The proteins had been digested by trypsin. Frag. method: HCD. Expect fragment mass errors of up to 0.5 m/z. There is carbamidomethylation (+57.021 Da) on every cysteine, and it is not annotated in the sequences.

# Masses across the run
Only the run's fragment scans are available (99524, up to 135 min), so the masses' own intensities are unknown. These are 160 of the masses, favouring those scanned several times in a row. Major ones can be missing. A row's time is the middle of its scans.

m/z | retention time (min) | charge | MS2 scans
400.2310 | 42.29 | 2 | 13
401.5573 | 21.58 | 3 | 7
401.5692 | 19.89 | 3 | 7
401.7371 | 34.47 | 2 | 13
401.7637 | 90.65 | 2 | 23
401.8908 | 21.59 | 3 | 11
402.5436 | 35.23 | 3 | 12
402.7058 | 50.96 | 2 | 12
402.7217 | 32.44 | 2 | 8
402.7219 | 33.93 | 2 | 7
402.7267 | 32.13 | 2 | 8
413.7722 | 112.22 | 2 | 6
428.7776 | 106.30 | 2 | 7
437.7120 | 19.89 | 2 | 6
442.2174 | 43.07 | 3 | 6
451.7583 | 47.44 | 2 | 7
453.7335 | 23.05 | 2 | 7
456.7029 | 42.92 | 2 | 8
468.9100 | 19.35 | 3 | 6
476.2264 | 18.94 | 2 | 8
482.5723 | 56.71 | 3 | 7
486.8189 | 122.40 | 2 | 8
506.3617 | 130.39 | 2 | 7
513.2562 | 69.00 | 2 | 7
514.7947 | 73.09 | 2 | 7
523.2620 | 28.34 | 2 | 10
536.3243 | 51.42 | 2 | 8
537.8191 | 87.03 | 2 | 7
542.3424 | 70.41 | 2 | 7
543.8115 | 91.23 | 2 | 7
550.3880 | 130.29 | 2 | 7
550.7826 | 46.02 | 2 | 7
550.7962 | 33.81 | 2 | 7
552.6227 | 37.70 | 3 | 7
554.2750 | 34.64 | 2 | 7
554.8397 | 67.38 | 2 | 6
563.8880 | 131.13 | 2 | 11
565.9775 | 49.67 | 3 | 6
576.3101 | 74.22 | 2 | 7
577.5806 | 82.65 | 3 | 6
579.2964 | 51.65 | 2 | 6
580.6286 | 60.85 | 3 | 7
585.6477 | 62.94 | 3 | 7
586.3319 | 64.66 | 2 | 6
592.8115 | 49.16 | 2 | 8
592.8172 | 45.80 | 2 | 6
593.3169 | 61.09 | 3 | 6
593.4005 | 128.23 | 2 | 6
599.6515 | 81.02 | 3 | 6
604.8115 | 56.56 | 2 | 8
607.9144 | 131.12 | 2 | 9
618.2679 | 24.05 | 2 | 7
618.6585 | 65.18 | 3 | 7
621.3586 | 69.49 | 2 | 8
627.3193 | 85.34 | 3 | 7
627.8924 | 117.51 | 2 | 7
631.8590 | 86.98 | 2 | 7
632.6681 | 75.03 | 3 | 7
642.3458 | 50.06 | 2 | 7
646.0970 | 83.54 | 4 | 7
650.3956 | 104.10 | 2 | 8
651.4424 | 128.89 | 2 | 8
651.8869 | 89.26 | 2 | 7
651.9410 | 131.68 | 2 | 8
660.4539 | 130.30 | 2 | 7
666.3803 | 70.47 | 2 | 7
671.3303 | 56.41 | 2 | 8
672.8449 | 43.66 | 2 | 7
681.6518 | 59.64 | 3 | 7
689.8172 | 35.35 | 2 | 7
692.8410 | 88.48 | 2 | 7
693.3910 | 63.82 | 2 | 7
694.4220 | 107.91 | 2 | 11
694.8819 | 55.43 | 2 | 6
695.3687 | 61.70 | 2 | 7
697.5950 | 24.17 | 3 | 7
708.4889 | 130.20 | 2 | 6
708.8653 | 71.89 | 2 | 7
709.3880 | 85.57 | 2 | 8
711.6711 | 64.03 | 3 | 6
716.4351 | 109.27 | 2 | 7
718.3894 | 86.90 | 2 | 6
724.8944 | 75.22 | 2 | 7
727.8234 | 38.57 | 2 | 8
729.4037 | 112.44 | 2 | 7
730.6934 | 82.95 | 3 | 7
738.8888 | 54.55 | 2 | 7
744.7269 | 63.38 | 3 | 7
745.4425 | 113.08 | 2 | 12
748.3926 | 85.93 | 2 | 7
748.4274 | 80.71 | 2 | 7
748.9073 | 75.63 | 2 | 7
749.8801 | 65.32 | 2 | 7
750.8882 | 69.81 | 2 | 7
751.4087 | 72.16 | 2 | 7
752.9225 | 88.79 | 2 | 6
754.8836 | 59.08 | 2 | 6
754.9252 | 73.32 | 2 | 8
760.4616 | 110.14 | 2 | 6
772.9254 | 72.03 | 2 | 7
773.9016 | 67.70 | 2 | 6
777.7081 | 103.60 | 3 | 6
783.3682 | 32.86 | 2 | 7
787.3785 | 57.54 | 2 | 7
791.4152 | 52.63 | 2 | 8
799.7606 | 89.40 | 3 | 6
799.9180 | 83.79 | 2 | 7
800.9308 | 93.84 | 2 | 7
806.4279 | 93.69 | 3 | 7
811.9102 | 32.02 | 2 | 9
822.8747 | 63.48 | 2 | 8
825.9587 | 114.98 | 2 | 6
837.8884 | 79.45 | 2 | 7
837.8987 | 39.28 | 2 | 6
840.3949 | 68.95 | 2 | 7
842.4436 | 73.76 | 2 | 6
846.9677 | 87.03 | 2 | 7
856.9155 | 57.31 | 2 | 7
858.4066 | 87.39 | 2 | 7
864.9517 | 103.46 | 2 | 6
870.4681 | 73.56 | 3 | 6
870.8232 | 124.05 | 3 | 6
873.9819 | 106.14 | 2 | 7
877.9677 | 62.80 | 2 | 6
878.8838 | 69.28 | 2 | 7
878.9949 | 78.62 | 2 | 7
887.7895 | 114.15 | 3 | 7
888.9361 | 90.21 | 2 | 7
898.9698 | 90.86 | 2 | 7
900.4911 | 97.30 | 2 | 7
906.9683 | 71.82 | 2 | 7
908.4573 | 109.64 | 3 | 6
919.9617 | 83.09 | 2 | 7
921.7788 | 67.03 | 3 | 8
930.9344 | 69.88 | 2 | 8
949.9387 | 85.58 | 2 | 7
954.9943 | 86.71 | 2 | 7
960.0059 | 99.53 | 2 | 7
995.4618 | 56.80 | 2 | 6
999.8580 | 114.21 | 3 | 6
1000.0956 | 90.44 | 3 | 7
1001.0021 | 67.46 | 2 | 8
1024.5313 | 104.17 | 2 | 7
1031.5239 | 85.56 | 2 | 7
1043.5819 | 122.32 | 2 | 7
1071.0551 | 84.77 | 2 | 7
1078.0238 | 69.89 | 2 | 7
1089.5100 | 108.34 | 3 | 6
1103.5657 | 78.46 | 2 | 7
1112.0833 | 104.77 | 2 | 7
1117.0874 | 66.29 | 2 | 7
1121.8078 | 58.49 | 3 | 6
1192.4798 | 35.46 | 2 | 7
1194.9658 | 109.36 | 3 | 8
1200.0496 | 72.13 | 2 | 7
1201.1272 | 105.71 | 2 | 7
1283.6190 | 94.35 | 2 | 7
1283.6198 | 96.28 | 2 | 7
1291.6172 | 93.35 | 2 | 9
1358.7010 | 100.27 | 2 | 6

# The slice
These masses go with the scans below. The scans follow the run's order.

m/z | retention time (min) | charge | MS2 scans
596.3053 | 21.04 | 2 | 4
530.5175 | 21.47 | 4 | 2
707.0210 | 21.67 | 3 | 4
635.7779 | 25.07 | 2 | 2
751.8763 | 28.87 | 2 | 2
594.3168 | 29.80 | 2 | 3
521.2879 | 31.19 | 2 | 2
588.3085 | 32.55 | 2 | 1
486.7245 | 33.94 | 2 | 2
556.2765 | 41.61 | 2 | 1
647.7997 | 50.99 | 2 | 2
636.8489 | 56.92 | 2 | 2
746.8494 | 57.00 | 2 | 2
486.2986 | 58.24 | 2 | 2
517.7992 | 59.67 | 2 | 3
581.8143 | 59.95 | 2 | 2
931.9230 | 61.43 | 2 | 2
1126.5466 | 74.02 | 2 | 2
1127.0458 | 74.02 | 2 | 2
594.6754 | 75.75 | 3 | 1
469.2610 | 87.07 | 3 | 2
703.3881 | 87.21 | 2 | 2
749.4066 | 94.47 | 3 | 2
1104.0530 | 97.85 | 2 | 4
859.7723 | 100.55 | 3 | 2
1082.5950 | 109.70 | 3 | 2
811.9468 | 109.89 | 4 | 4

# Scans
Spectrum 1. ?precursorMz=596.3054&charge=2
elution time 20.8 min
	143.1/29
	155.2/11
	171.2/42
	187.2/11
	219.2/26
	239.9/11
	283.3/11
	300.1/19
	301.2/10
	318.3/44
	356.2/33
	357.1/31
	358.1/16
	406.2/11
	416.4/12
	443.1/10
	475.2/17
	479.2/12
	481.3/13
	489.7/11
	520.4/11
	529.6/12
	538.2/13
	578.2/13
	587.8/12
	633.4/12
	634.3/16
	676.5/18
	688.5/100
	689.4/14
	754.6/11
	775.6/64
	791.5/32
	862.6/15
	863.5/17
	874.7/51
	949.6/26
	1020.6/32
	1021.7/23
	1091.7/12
Marked peaks: [(406.2, "y(4)"), (520.4, "y(5)"), (688.5, "y(7)"), (775.6, "y(8)"), (874.7, "y(9)"), (1021.7, "y(10)"), (171.2, "b(2)"), (318.3, "b(3)"), (689.4, "y(7) M+1")]
Candidates, best first:
1) VAM(ox)VSPANTGTK (confidence 0.99)

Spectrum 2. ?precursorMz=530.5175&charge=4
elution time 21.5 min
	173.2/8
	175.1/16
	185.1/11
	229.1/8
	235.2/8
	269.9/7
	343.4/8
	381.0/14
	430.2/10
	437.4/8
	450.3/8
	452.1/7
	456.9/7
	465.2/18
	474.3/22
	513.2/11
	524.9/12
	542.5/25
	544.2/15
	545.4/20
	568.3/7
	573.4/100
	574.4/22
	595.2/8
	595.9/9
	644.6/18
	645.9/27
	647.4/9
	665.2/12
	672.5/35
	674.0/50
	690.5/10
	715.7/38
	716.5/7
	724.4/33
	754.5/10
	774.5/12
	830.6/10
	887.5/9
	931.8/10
Marked peaks: [(175.1, "y(1)"), (542.5, "y(4)"), (544.2, "y(9)^2+"), (595.2, "y(10)^2+"), (674.0, "y(12)^2+"), (724.4, "y(13)^2+"), (474.3, "b(4)"), (573.4, "b(5)"), (672.5, "b(6)"), (830.6, "b(8)"), (754.5, "y(6)-17"), (715.7, "y(13)-18^2+"), (545.4, "a(5)"), (574.4, "b(5) M+1")]
Candidates, best first:
1) RDTTVVTGTTTTNNDPNRR (confidence 0.99)

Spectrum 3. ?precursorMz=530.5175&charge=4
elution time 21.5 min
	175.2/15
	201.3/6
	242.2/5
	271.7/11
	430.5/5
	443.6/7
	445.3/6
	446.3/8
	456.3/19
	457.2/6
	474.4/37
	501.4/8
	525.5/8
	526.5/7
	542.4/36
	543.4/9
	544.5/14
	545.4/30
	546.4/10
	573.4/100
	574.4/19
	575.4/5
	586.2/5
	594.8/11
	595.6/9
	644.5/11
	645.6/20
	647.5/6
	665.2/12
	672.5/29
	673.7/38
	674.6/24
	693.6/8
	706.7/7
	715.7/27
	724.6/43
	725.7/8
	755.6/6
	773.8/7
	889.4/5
The same precursor as scan 2 and at about the same time. Recurring here: that scan's b(5), b(6), y(1), y(4), y(9)^2+, y(10)^2+, y(12)^2+ and y(13)^2+.
Marked peaks: [(175.2, "y(1)"), (445.3, "y(3)"), (542.4, "y(4)"), (271.7, "y(4)^2+"), (544.5, "y(9)^2+"), (594.8, "y(10)^2+"), (645.6, "y(11)^2+"), (673.7, "y(12)^2+"), (724.6, "y(13)^2+"), (474.4, "b(4)"), (573.4, "b(5)"), (672.5, "b(6)"), (456.3, "b(4)-18"), (755.6, "b(7)-18"), (446.3, "a(4)"), (545.4, "a(5)"), (644.5, "a(6)"), (457.2, "b(4)-18 M+1"), (543.4, "y(4) M+1"), (574.4, "b(5) M+1")]
Candidates, best first:
1) RDTTVVTGTTTTNNDPNRR (confidence 0.99)

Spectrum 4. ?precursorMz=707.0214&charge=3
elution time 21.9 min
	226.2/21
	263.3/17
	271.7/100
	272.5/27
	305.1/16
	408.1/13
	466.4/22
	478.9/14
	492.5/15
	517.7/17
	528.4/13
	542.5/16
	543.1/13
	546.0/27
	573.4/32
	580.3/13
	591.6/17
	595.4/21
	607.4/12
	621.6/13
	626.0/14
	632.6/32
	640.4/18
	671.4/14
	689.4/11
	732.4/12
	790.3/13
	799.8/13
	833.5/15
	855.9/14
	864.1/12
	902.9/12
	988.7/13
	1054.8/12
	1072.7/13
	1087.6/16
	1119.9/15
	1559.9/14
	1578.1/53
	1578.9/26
Same neutral mass as scan 3, at another charge and at about the same time. Recurring here: scan 3's b(5), y(4) and y(4)^2+.
Marked peaks: [(542.5, "y(4)"), (271.7, "y(4)^2+"), (1087.6, "y(9)"), (573.4, "b(5)"), (466.4, "b(9)^2+"), (1578.1, "b(15)"), (640.4, "y(5)-17"), (1559.9, "b(15)-18"), (1578.9, "b(15) M+1")]
Candidates, best first:
1) RDTTVVTGTTTTNNDPNRR (confidence 0.90)

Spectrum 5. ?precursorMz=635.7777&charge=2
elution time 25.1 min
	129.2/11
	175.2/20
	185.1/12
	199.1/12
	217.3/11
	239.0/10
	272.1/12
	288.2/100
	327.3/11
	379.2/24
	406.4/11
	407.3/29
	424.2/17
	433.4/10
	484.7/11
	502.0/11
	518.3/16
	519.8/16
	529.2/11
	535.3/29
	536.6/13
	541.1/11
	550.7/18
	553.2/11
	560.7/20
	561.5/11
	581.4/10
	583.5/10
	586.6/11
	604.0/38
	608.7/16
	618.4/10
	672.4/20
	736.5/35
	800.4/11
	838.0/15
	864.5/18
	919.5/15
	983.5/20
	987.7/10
Marked peaks: [(175.2, "y(1)"), (288.2, "y(2)"), (518.3, "y(4)"), (736.5, "y(6)"), (864.5, "y(7)"), (407.3, "b(4)"), (535.3, "b(5)"), (983.5, "b(9)"), (379.2, "a(4)")]
Candidates, best first:
1) (pyro)-QGTHQAM(ox)DDIR (confidence 0.99)

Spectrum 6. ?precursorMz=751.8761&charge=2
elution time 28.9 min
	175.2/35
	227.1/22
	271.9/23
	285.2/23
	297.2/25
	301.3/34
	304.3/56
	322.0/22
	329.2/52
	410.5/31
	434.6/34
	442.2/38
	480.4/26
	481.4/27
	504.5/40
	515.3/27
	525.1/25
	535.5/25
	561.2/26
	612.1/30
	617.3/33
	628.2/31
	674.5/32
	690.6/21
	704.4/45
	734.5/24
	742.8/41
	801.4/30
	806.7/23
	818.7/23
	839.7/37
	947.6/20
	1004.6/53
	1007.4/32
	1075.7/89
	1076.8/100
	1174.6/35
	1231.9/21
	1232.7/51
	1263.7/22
Marked peaks: [(175.2, "y(1)"), (304.3, "y(2)"), (561.2, "y(4)"), (690.6, "y(5)"), (818.7, "y(6)"), (947.6, "y(7)"), (1004.6, "y(8)"), (1075.7, "y(9)"), (1174.6, "y(10)"), (1231.9, "y(11)"), (271.9, "b(3)"), (329.2, "b(4)"), (481.4, "b(6)-18"), (742.8, "parent-18^2+")]
Candidates, best first:
1) SALGVAGEQEKEER (confidence 0.99)

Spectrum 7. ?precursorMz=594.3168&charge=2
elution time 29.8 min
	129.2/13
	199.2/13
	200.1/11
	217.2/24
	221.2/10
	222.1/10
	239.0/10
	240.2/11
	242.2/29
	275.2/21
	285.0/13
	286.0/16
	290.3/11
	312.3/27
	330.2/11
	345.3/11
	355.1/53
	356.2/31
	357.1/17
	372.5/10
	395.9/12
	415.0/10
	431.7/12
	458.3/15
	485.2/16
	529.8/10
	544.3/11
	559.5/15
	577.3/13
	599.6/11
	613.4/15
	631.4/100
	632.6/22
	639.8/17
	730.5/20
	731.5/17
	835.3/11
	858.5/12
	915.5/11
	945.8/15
Marked peaks: [(275.2, "y(2)"), (631.4, "y(6)"), (730.5, "y(7)"), (858.5, "y(8)"), (217.2, "b(2)"), (330.2, "b(3)"), (458.3, "b(4)"), (129.2, "y(1)-18"), (613.4, "y(6)-18"), (199.2, "b(2)-18"), (312.3, "b(3)-18"), (632.6, "y(6) M+1")]
Candidates, best first:
1) DTLQVPGSDKK (confidence 0.99)

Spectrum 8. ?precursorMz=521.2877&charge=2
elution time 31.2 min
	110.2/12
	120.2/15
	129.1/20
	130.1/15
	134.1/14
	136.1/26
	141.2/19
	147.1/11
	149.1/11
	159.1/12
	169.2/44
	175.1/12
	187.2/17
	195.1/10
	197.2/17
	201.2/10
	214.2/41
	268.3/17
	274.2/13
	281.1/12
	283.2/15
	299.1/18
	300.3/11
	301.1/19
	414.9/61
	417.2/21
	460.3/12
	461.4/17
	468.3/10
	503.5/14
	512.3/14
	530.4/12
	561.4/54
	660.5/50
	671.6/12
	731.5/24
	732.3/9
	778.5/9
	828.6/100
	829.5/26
Marked peaks: [(175.1, "y(1)"), (274.2, "y(2)"), (460.3, "y(4)"), (561.4, "y(5)"), (660.5, "y(6)"), (731.5, "y(7)"), (828.6, "y(8)"), (414.9, "y(8)^2+"), (214.2, "b(2)"), (197.2, "b(2)-17"), (512.3, "parent-18^2+"), (732.3, "y(7) M+1"), (829.5, "y(8) M+1")]
Candidates, best first:
1) VNPAVTGEVR (confidence 0.99)

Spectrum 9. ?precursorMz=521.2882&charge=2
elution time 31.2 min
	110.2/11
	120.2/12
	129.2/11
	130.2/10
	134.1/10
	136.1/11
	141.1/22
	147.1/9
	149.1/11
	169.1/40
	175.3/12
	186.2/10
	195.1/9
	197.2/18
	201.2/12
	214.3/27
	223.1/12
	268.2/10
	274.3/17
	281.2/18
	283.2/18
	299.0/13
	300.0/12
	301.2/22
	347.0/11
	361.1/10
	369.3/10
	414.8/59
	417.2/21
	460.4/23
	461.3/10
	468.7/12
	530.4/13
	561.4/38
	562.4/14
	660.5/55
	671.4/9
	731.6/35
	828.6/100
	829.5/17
Same precursor as scan 8 and at about the same time. The peaks in common include scan 8's y(1), y(2), y(4), y(5), y(6), y(7), y(8) and y(8)^2+.
Marked peaks: [(175.3, "y(1)"), (274.3, "y(2)"), (460.4, "y(4)"), (561.4, "y(5)"), (660.5, "y(6)"), (731.6, "y(7)"), (828.6, "y(8)"), (414.8, "y(8)^2+"), (214.3, "b(2)"), (197.2, "b(2)-17"), (186.2, "a(2)"), (461.3, "y(4) M+1"), (562.4, "y(5) M+1"), (829.5, "y(8) M+1")]
Candidates, best first:
1) VNPAVTGEVR (confidence 0.99)

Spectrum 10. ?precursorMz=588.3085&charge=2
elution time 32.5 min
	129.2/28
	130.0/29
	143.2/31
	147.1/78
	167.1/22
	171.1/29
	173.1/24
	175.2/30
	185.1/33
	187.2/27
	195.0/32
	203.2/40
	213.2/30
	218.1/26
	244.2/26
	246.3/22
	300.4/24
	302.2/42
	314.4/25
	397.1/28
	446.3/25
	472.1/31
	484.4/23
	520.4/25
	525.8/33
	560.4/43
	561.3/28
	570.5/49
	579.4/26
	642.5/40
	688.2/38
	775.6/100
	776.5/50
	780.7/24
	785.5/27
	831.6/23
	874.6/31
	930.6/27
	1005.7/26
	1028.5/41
Compared with scan 1, the neutral mass is about 15.99 Da lighter. Shared peaks include that scan's b(2), y(5), y(7), y(8) and y(9). Moved by the same mass: that scan's b(3) to 302.2, y(10) to 1005.7.
Marked peaks: [(147.1, "y(1)"), (520.4, "y(5)"), (688.2, "y(7)"), (775.6, "y(8)"), (874.6, "y(9)"), (1005.7, "y(10)"), (171.1, "b(2)"), (302.2, "b(3)"), (129.2, "y(1)-18"), (130.0, "y(1)-17"), (143.2, "a(2)"), (579.4, "parent-18^2+"), (776.5, "y(8) M+1")]
Candidates, best first:
1) VAMVSPANTGTK (confidence 0.99)

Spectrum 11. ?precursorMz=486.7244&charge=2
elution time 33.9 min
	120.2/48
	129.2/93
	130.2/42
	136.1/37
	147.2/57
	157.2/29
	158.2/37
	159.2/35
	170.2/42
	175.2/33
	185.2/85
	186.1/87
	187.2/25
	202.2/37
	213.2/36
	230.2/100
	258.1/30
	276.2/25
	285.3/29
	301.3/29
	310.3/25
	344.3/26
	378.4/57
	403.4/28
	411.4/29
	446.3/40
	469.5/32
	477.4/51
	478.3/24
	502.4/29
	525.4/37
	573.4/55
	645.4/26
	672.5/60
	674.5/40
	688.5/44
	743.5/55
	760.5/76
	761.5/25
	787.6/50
Marked peaks: [(147.2, "y(1)"), (310.3, "y(2)"), (411.4, "y(3)"), (525.4, "y(4)"), (672.5, "y(5)"), (743.5, "y(6)"), (230.2, "b(2)"), (301.3, "b(3)"), (129.2, "y(1)-18"), (213.2, "b(2)-17"), (645.4, "b(6)-18"), (202.2, "a(2)"), (120.2, "immonium F"), (136.1, "immonium Y")]
Candidates, best first:
1) NDAFNTYK (confidence 0.99)

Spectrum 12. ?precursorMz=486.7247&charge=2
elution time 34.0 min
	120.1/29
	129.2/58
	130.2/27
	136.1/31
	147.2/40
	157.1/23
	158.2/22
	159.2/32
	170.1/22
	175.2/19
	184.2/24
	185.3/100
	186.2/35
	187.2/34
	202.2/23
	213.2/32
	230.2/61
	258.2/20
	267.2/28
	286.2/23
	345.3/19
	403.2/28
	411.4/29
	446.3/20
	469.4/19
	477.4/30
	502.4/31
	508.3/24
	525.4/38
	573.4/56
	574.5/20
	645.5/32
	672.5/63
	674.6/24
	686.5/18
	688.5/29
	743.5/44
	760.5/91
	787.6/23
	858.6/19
The same precursor as scan 11 and at about the same time. The peaks in common include scan 11's b(2), y(1), y(3), y(4), y(5) and y(6).
Marked peaks: [(147.2, "y(1)"), (411.4, "y(3)"), (525.4, "y(4)"), (672.5, "y(5)"), (743.5, "y(6)"), (858.6, "y(7)"), (230.2, "b(2)"), (129.2, "y(1)-18"), (508.3, "y(4)-17"), (213.2, "b(2)-17"), (202.2, "a(2)"), (120.1, "immonium F"), (136.1, "immonium Y")]
Candidates, best first:
1) NDAFNTYK (confidence 0.99)

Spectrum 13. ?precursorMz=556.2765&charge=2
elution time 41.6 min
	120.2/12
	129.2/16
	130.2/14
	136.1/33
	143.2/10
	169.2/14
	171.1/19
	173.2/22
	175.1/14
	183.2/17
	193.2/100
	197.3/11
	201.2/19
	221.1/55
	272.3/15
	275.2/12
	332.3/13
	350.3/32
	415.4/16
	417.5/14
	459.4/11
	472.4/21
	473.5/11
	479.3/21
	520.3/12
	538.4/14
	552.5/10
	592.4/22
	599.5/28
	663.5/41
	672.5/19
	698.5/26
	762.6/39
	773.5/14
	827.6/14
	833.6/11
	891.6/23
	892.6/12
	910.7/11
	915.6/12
Marked peaks: [(275.2, "y(2)"), (479.3, "y(4)"), (592.4, "y(5)"), (663.5, "y(6)"), (762.6, "y(7)"), (891.6, "y(8)"), (221.1, "b(2)"), (350.3, "b(3)"), (520.3, "b(5)"), (129.2, "y(1)-18"), (193.2, "a(2)"), (332.3, "y(3) or b(3)-18"), (136.1, "immonium Y"), (892.6, "y(8) M+1")]
Candidates, best first:
1) GYEVALM(ox)GQK (confidence 0.99)

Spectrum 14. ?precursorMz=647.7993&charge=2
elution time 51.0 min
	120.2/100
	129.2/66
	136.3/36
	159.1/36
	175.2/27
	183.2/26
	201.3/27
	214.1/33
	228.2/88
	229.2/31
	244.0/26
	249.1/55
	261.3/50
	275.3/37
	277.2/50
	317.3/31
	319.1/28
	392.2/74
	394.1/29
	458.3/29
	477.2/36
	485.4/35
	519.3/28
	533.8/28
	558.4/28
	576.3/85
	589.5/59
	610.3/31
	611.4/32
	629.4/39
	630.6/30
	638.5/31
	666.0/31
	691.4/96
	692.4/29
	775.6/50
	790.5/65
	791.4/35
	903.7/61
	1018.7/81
Marked peaks: [(175.2, "y(1)"), (519.3, "y(4)"), (576.3, "y(5)"), (691.4, "y(6)"), (790.5, "y(7)"), (903.7, "y(8)"), (1018.7, "y(9)"), (277.2, "b(2)"), (392.2, "b(3)"), (558.4, "y(5)-18"), (249.1, "a(2)"), (692.4, "y(6) M+1"), (791.4, "y(7) M+1")]
Candidates, best first:
1) FEDLVDGESQR (confidence 0.99)

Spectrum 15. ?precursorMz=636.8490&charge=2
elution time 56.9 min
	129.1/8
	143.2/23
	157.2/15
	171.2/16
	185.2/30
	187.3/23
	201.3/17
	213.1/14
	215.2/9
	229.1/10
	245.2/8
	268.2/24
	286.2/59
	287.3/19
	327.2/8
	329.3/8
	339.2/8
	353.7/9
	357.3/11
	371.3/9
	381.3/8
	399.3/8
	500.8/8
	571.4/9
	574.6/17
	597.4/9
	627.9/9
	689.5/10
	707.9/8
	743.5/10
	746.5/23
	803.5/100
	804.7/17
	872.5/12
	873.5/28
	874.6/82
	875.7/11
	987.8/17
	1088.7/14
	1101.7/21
Marked peaks: [(574.6, "y(5)"), (689.5, "y(6)"), (746.5, "y(7)"), (803.5, "y(8)"), (874.6, "y(9)"), (1088.7, "y(11)"), (185.2, "b(2)"), (286.2, "b(3)"), (399.3, "b(4)"), (329.3, "y(3)-18"), (381.3, "b(4)-18"), (157.2, "a(2) or y(1)-18"), (627.9, "parent-18^2+"), (875.7, "y(9) M+1")]
Candidates, best first:
1) ALTLAGGDLNTAR (confidence 0.99)

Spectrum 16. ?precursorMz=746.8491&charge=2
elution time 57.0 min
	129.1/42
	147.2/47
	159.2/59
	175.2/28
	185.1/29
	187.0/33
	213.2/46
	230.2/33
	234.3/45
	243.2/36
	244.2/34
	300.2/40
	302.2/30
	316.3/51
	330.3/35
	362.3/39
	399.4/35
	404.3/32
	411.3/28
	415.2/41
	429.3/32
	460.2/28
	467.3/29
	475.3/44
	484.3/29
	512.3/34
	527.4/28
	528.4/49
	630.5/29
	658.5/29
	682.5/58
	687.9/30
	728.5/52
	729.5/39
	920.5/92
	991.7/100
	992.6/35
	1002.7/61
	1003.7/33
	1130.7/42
Marked peaks: [(147.2, "y(1)"), (234.3, "y(2)"), (404.3, "y(4)"), (475.3, "y(5)"), (920.5, "y(9)"), (991.7, "y(10)"), (316.3, "b(3)"), (129.1, "y(1)-18"), (484.3, "b(4)-18"), (159.2, "immonium W"), (992.6, "y(10) M+1")]
Candidates, best first:
1) LSDWATNDDAGLSK (confidence 0.99)

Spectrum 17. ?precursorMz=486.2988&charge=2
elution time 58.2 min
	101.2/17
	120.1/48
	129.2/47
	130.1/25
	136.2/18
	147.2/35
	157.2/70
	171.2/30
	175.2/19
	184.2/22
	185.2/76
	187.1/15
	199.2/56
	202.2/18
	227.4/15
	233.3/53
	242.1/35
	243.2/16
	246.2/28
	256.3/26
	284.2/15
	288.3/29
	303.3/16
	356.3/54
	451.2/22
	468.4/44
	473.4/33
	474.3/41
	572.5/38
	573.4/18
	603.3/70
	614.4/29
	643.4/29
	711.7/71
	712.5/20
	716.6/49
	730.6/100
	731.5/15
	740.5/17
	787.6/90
Marked peaks: [(147.2, "y(1)"), (246.2, "y(2)"), (303.3, "y(3)"), (473.4, "y(5)"), (572.5, "y(6)"), (643.4, "y(7)"), (730.6, "y(8)"), (129.2, "b(2)"), (242.1, "b(3)"), (101.2, "a(2)"), (573.4, "y(6) M+1"), (731.5, "y(8) M+1")]
Candidates, best first:
1) GALSAVGIGVK (confidence 0.99)

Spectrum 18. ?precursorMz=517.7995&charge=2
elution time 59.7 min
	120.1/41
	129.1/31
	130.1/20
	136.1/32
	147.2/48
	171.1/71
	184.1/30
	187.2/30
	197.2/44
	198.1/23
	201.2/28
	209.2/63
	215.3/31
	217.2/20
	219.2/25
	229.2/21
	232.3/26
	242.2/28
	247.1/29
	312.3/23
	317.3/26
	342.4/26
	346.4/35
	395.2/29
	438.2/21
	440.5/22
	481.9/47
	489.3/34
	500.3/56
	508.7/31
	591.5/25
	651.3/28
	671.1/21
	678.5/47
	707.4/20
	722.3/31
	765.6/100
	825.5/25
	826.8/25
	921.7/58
Marked peaks: [(147.2, "y(1)"), (395.2, "y(3)"), (678.5, "y(6)"), (765.6, "y(7)"), (921.7, "y(9)"), (171.1, "b(2)"), (129.1, "y(1)-18"), (242.2, "a(3)"), (508.7, "parent-18^2+")]
Candidates, best first:
1) IGVSGLIM(ox)TK (confidence 0.99)

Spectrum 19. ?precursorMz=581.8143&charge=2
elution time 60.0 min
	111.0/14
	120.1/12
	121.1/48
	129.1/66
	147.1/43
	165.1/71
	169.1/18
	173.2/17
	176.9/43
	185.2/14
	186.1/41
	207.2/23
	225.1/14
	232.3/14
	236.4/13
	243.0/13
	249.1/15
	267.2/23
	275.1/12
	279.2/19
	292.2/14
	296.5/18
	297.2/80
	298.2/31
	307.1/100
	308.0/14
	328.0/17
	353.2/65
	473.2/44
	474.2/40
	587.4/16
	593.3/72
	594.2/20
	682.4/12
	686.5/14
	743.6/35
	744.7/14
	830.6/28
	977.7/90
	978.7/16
Marked peaks: [(232.3, "y(2)"), (587.4, "y(5)"), (686.5, "y(6)"), (743.6, "y(7)"), (830.6, "y(8)"), (977.7, "y(9)"), (186.1, "b(2)"), (169.1, "b(2)-17"), (120.1, "immonium F"), (744.7, "y(7) M+1"), (978.7, "y(9) M+1")]
Candidates, best first:
1) GQFSGVIIEGR (confidence 0.99)

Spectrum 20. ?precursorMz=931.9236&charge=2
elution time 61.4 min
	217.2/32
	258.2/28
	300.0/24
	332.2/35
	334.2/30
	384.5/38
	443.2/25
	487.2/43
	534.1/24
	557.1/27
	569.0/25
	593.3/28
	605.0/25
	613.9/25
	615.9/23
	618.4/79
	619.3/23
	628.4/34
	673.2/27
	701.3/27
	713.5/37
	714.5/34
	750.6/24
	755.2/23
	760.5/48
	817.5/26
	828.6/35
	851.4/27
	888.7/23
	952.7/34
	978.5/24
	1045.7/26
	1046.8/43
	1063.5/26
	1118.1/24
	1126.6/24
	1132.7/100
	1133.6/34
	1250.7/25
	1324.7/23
Marked peaks: [(618.4, "y(6)"), (760.5, "y(8)"), (1045.7, "y(11)"), (1132.7, "y(12)"), (217.2, "y(2)-17"), (713.5, "b(7)-18"), (1324.7, "b(14)-18"), (619.3, "y(6) M+1"), (1133.6, "y(12) M+1")]
Candidates, best first:
1) VGDDGTWSADVAAPTEGSK (confidence 0.60)

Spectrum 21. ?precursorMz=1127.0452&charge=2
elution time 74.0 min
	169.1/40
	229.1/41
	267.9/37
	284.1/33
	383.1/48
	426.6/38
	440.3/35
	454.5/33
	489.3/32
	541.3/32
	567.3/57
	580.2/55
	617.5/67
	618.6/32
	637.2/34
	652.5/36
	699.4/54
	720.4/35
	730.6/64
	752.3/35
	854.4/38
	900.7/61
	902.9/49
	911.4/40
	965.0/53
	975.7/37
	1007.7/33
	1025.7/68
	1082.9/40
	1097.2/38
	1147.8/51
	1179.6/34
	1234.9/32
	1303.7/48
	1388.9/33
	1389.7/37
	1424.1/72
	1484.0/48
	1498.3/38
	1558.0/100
Marked peaks: [(1388.9, "y(13)"), (730.6, "y(14)^2+"), (169.1, "b(2)"), (567.3, "b(6)")]
Candidates, best first:
1) APADVIEPAPEWTTRPGASTEG with an M+1 precursor (confidence 0.65)

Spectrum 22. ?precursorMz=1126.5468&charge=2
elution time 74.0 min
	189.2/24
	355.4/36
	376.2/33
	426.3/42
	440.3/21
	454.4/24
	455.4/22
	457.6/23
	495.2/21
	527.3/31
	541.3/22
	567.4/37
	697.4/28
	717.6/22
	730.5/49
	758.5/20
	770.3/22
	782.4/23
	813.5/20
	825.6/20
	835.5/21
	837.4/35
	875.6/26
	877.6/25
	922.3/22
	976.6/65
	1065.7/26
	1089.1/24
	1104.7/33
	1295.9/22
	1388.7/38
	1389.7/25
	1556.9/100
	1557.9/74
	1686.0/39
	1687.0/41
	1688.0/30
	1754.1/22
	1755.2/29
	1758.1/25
Marked peaks: [(875.6, "y(9)"), (976.6, "y(10)"), (1388.7, "y(13)"), (730.5, "y(14)^2+"), (1556.9, "y(15)"), (1686.0, "y(16)"), (355.4, "b(4)"), (454.4, "b(5)"), (567.4, "b(6)"), (770.3, "y(15)-18^2+"), (1389.7, "y(13) M+1"), (1557.9, "y(15) M+1"), (1687.0, "y(16) M+1")]
Candidates, best first:
1) APADVIEPAPEWTTRPGASTEG (confidence 0.90)

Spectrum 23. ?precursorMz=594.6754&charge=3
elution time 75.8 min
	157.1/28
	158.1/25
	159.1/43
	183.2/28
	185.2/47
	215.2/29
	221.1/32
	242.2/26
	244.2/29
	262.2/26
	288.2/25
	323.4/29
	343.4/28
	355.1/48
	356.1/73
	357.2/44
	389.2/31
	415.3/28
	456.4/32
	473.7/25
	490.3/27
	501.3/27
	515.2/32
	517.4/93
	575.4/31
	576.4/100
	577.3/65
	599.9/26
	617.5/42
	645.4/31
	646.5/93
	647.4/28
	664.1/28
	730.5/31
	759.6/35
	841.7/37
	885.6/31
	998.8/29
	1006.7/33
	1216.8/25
Marked peaks: [(885.6, "y(8)"), (998.8, "y(9)"), (456.4, "y(4) or b(5)"), (599.9, "y(11)^2+ or b(12)^2+"), (664.1, "y(12)^2+ or b(13)^2+")]
Candidates, best first:
1) LGDAVQVTISDVKPLAR (confidence 0.90)

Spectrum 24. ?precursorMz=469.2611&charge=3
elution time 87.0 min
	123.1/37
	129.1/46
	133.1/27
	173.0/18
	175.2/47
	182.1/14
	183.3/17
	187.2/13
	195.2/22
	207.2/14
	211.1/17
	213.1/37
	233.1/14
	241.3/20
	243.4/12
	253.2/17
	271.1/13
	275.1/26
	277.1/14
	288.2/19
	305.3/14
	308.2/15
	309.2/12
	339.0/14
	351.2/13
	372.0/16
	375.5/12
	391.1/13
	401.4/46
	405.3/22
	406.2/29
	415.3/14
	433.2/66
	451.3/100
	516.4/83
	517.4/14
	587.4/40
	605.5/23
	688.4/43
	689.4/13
Marked peaks: [(175.2, "y(1)"), (288.2, "y(2)"), (516.4, "y(4)"), (587.4, "y(5)"), (688.4, "y(6)"), (605.5, "b(5)"), (182.1, "b(2)-18"), (401.4, "y(3) or y(7)^2+"), (517.4, "y(4) M+1"), (689.4, "y(6) M+1")]
Candidates, best first:
1) AKFEELTADLLR (confidence 0.98)

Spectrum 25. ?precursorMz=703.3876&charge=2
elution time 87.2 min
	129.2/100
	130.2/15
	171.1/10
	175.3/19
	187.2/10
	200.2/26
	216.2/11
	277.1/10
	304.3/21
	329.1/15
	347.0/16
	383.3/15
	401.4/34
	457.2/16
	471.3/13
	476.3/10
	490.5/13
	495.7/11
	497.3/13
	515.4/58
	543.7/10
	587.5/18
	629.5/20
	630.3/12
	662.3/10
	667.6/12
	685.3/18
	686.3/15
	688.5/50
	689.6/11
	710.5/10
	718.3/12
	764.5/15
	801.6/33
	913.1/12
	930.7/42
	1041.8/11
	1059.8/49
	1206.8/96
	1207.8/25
Same neutral mass as scan 24, at another charge and at about the same time. Recurring here: that scan's y(1), y(5) and y(6).
Marked peaks: [(175.3, "y(1)"), (401.4, "y(3)"), (587.5, "y(5)"), (688.5, "y(6)"), (801.6, "y(7)"), (930.7, "y(8)"), (1059.8, "y(9)"), (1206.8, "y(10)"), (200.2, "b(2)"), (476.3, "b(4)"), (689.6, "y(6) M+1"), (1207.8, "y(10) M+1")]
Candidates, best first:
1) AKFEELTADLLR (confidence 0.99)

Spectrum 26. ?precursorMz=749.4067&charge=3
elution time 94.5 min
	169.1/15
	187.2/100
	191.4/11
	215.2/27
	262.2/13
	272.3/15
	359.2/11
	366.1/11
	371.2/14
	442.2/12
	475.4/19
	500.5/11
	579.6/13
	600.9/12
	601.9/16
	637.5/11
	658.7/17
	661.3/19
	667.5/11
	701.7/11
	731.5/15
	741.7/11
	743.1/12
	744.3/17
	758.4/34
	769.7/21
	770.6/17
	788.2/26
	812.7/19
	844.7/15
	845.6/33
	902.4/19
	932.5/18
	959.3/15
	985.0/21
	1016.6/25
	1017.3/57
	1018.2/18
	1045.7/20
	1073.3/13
Marked peaks: [(667.5, "y(13)^2+"), (788.2, "y(15)^2+"), (758.4, "b(14)^2+"), (371.2, "y(3)-18"), (731.5, "y(7) or y(14)^2+")]
Candidates, best first:
1) LM(ox)ALLNLKTGDTIDVGDATLR (confidence 0.55)
2) LAAGELSGIVGVSTSEASEKLAR with an M+1 precursor (confidence 0.15)
More than one peptide fits the precursor and some of the fragments.

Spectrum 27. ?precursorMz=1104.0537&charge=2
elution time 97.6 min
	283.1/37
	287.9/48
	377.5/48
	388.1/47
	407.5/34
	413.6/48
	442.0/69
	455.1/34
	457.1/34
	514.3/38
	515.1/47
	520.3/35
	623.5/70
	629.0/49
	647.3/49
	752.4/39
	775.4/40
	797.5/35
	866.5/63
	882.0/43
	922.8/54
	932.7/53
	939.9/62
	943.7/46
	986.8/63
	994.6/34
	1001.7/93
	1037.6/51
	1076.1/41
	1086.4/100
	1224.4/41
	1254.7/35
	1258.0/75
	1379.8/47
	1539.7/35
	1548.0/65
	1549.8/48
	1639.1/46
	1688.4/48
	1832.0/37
Marked peaks: [(514.3, "y(5)"), (943.7, "y(9)"), (1548.0, "y(15)"), (775.4, "b(8)"), (922.8, "b(9)")]
Candidates, best first:
1) VTSGPFADFSGVVSEVNAPQAK (confidence 0.90)

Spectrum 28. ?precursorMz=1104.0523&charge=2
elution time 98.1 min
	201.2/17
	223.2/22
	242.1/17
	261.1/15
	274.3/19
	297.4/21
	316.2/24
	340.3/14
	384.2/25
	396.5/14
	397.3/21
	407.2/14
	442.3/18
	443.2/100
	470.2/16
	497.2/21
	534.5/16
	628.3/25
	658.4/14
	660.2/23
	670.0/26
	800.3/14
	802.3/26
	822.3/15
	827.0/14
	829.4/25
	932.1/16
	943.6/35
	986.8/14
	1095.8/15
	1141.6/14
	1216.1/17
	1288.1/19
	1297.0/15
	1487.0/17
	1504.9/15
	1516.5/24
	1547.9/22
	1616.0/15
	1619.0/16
Marked peaks: [(443.2, "y(4)"), (628.3, "y(6)"), (943.6, "y(9)"), (1141.6, "y(11)"), (1547.9, "y(15)"), (1619.0, "y(16)"), (932.1, "y(18)^2+"), (201.2, "b(2)"), (442.3, "b(5)"), (660.2, "b(7)"), (497.2, "y(5)-17")]
Candidates, best first:
1) VTSGPFADFSGVVSEVNAPQAK (confidence 0.90)

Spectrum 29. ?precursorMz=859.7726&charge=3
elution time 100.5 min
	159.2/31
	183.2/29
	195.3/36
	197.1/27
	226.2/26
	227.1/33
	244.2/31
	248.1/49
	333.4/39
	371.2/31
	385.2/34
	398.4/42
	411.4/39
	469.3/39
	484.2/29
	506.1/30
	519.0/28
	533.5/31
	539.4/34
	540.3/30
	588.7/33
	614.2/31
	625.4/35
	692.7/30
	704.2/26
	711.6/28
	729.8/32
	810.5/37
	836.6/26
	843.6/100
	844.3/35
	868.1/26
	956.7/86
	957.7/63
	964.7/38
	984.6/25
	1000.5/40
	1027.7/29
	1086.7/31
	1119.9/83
Marked peaks: [(843.6, "y(8)"), (956.7, "y(9)"), (1119.9, "y(10)"), (398.4, "b(4)"), (729.8, "b(13)^2+"), (868.1, "b(15)^2+"), (957.7, "y(9) M+1")]
Candidates, best first:
1) LGLNSEEQKEDTNYLDGIQGLLK (confidence 0.60)

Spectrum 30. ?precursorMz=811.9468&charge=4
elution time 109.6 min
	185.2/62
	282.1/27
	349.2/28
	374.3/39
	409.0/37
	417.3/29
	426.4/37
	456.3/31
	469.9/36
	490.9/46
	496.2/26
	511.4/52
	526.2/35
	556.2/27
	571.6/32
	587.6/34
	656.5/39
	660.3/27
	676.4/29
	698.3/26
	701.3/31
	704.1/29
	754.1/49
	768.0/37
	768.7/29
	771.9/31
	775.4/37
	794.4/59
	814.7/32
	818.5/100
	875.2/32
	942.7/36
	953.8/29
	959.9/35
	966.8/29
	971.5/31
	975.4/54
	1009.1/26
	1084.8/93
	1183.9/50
Marked peaks: [(814.7, "y(8)"), (942.7, "y(9)"), (704.1, "y(13)^2+"), (875.2, "y(17)^2+"), (975.4, "y(19)^2+"), (1084.8, "b(10)"), (1183.9, "b(11)"), (768.7, "b(22)^3+"), (185.2, "a(2)")]
Candidates, best first:
1) VIGAIDKEEEVIAEADGVITLHQPASILVSK (confidence 0.90)

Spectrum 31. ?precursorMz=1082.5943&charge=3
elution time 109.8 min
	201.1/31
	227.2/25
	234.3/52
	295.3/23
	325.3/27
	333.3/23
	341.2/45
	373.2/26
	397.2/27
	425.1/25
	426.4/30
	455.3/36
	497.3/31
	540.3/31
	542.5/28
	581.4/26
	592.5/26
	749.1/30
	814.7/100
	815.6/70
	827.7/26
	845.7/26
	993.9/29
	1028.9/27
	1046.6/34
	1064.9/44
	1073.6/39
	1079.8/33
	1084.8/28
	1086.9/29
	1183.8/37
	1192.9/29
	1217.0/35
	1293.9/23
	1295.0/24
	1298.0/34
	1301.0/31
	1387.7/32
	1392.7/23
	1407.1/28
Marked peaks: [(234.3, "y(2)"), (333.3, "y(3)"), (814.7, "y(8)"), (1079.8, "y(10)"), (1192.9, "y(11)"), (1293.9, "y(12)"), (1407.1, "y(13)"), (1084.8, "b(10)"), (1183.8, "b(11)"), (592.5, "b(11)^2+"), (749.1, "b(14)^2+"), (542.5, "y(5)-17")]
Candidates, best first:
1) VIGAIDKEEEVIAEADGVITLHQPASILVSK with an M+1 precursor (confidence 0.90)

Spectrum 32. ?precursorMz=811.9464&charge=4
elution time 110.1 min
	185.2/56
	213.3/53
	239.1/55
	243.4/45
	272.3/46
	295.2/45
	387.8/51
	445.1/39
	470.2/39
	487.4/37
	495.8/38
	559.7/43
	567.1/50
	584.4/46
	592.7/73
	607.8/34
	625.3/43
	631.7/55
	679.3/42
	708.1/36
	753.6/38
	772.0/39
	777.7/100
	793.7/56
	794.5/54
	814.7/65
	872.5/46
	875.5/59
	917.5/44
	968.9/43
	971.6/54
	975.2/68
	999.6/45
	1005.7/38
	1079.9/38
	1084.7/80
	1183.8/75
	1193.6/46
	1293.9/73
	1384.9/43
Same precursor as scan 30. Shared peaks include scan 30's b(10), b(11), y(8) and y(19)^2+.
Marked peaks: [(814.7, "y(8)"), (1079.9, "y(10)"), (1293.9, "y(12)"), (753.6, "y(14)^2+"), (975.2, "y(19)^2+"), (213.3, "b(2)"), (1084.7, "b(10)"), (1183.8, "b(11)"), (592.7, "b(11)^2+"), (185.2, "a(2)")]
Candidates, best first:
1) VIGAIDKEEEVIAEADGVITLHQPASILVSK (confidence 0.90)

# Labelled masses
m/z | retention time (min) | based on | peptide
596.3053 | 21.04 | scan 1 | VAM(ox)VSPANTGTK
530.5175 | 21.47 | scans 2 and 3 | RDTTVVTGTTTTNNDPNRR
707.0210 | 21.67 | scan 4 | RDTTVVTGTTTTNNDPNRR
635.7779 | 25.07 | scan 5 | (pyro)-QGTHQAM(ox)DDIR
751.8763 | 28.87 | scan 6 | SALGVAGEQEKEER
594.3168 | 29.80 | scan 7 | DTLQVPGSDKK
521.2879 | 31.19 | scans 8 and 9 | VNPAVTGEVR
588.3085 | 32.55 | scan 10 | VAMVSPANTGTK
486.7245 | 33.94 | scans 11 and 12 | NDAFNTYK
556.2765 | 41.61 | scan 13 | GYEVALM(ox)GQK
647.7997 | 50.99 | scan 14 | FEDLVDGESQR
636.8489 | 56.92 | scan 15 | ALTLAGGDLNTAR
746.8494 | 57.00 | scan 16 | LSDWATNDDAGLSK
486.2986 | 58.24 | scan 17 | GALSAVGIGVK
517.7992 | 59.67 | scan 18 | IGVSGLIM(ox)TK
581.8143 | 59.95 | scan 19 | GQFSGVIIEGR
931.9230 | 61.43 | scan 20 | VGDDGTWSADVAAPTEGSK (uncertain)
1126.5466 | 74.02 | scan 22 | APADVIEPAPEWTTRPGASTEG
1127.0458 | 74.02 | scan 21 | APADVIEPAPEWTTRPGASTEG with an M+1 precursor (uncertain)
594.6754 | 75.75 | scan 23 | LGDAVQVTISDVKPLAR
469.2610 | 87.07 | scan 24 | AKFEELTADLLR
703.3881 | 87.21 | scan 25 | AKFEELTADLLR
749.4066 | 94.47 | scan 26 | LM(ox)ALLNLKTGDTIDVGDATLR (uncertain)
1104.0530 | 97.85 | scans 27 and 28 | VTSGPFADFSGVVSEVNAPQAK
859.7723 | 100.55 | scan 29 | LGLNSEEQKEDTNYLDGIQGLLK (uncertain)
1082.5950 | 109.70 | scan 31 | VIGAIDKEEEVIAEADGVITLHQPASILVSK with an M+1 precursor
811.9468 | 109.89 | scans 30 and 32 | VIGAIDKEEEVIAEADGVITLHQPASILVSK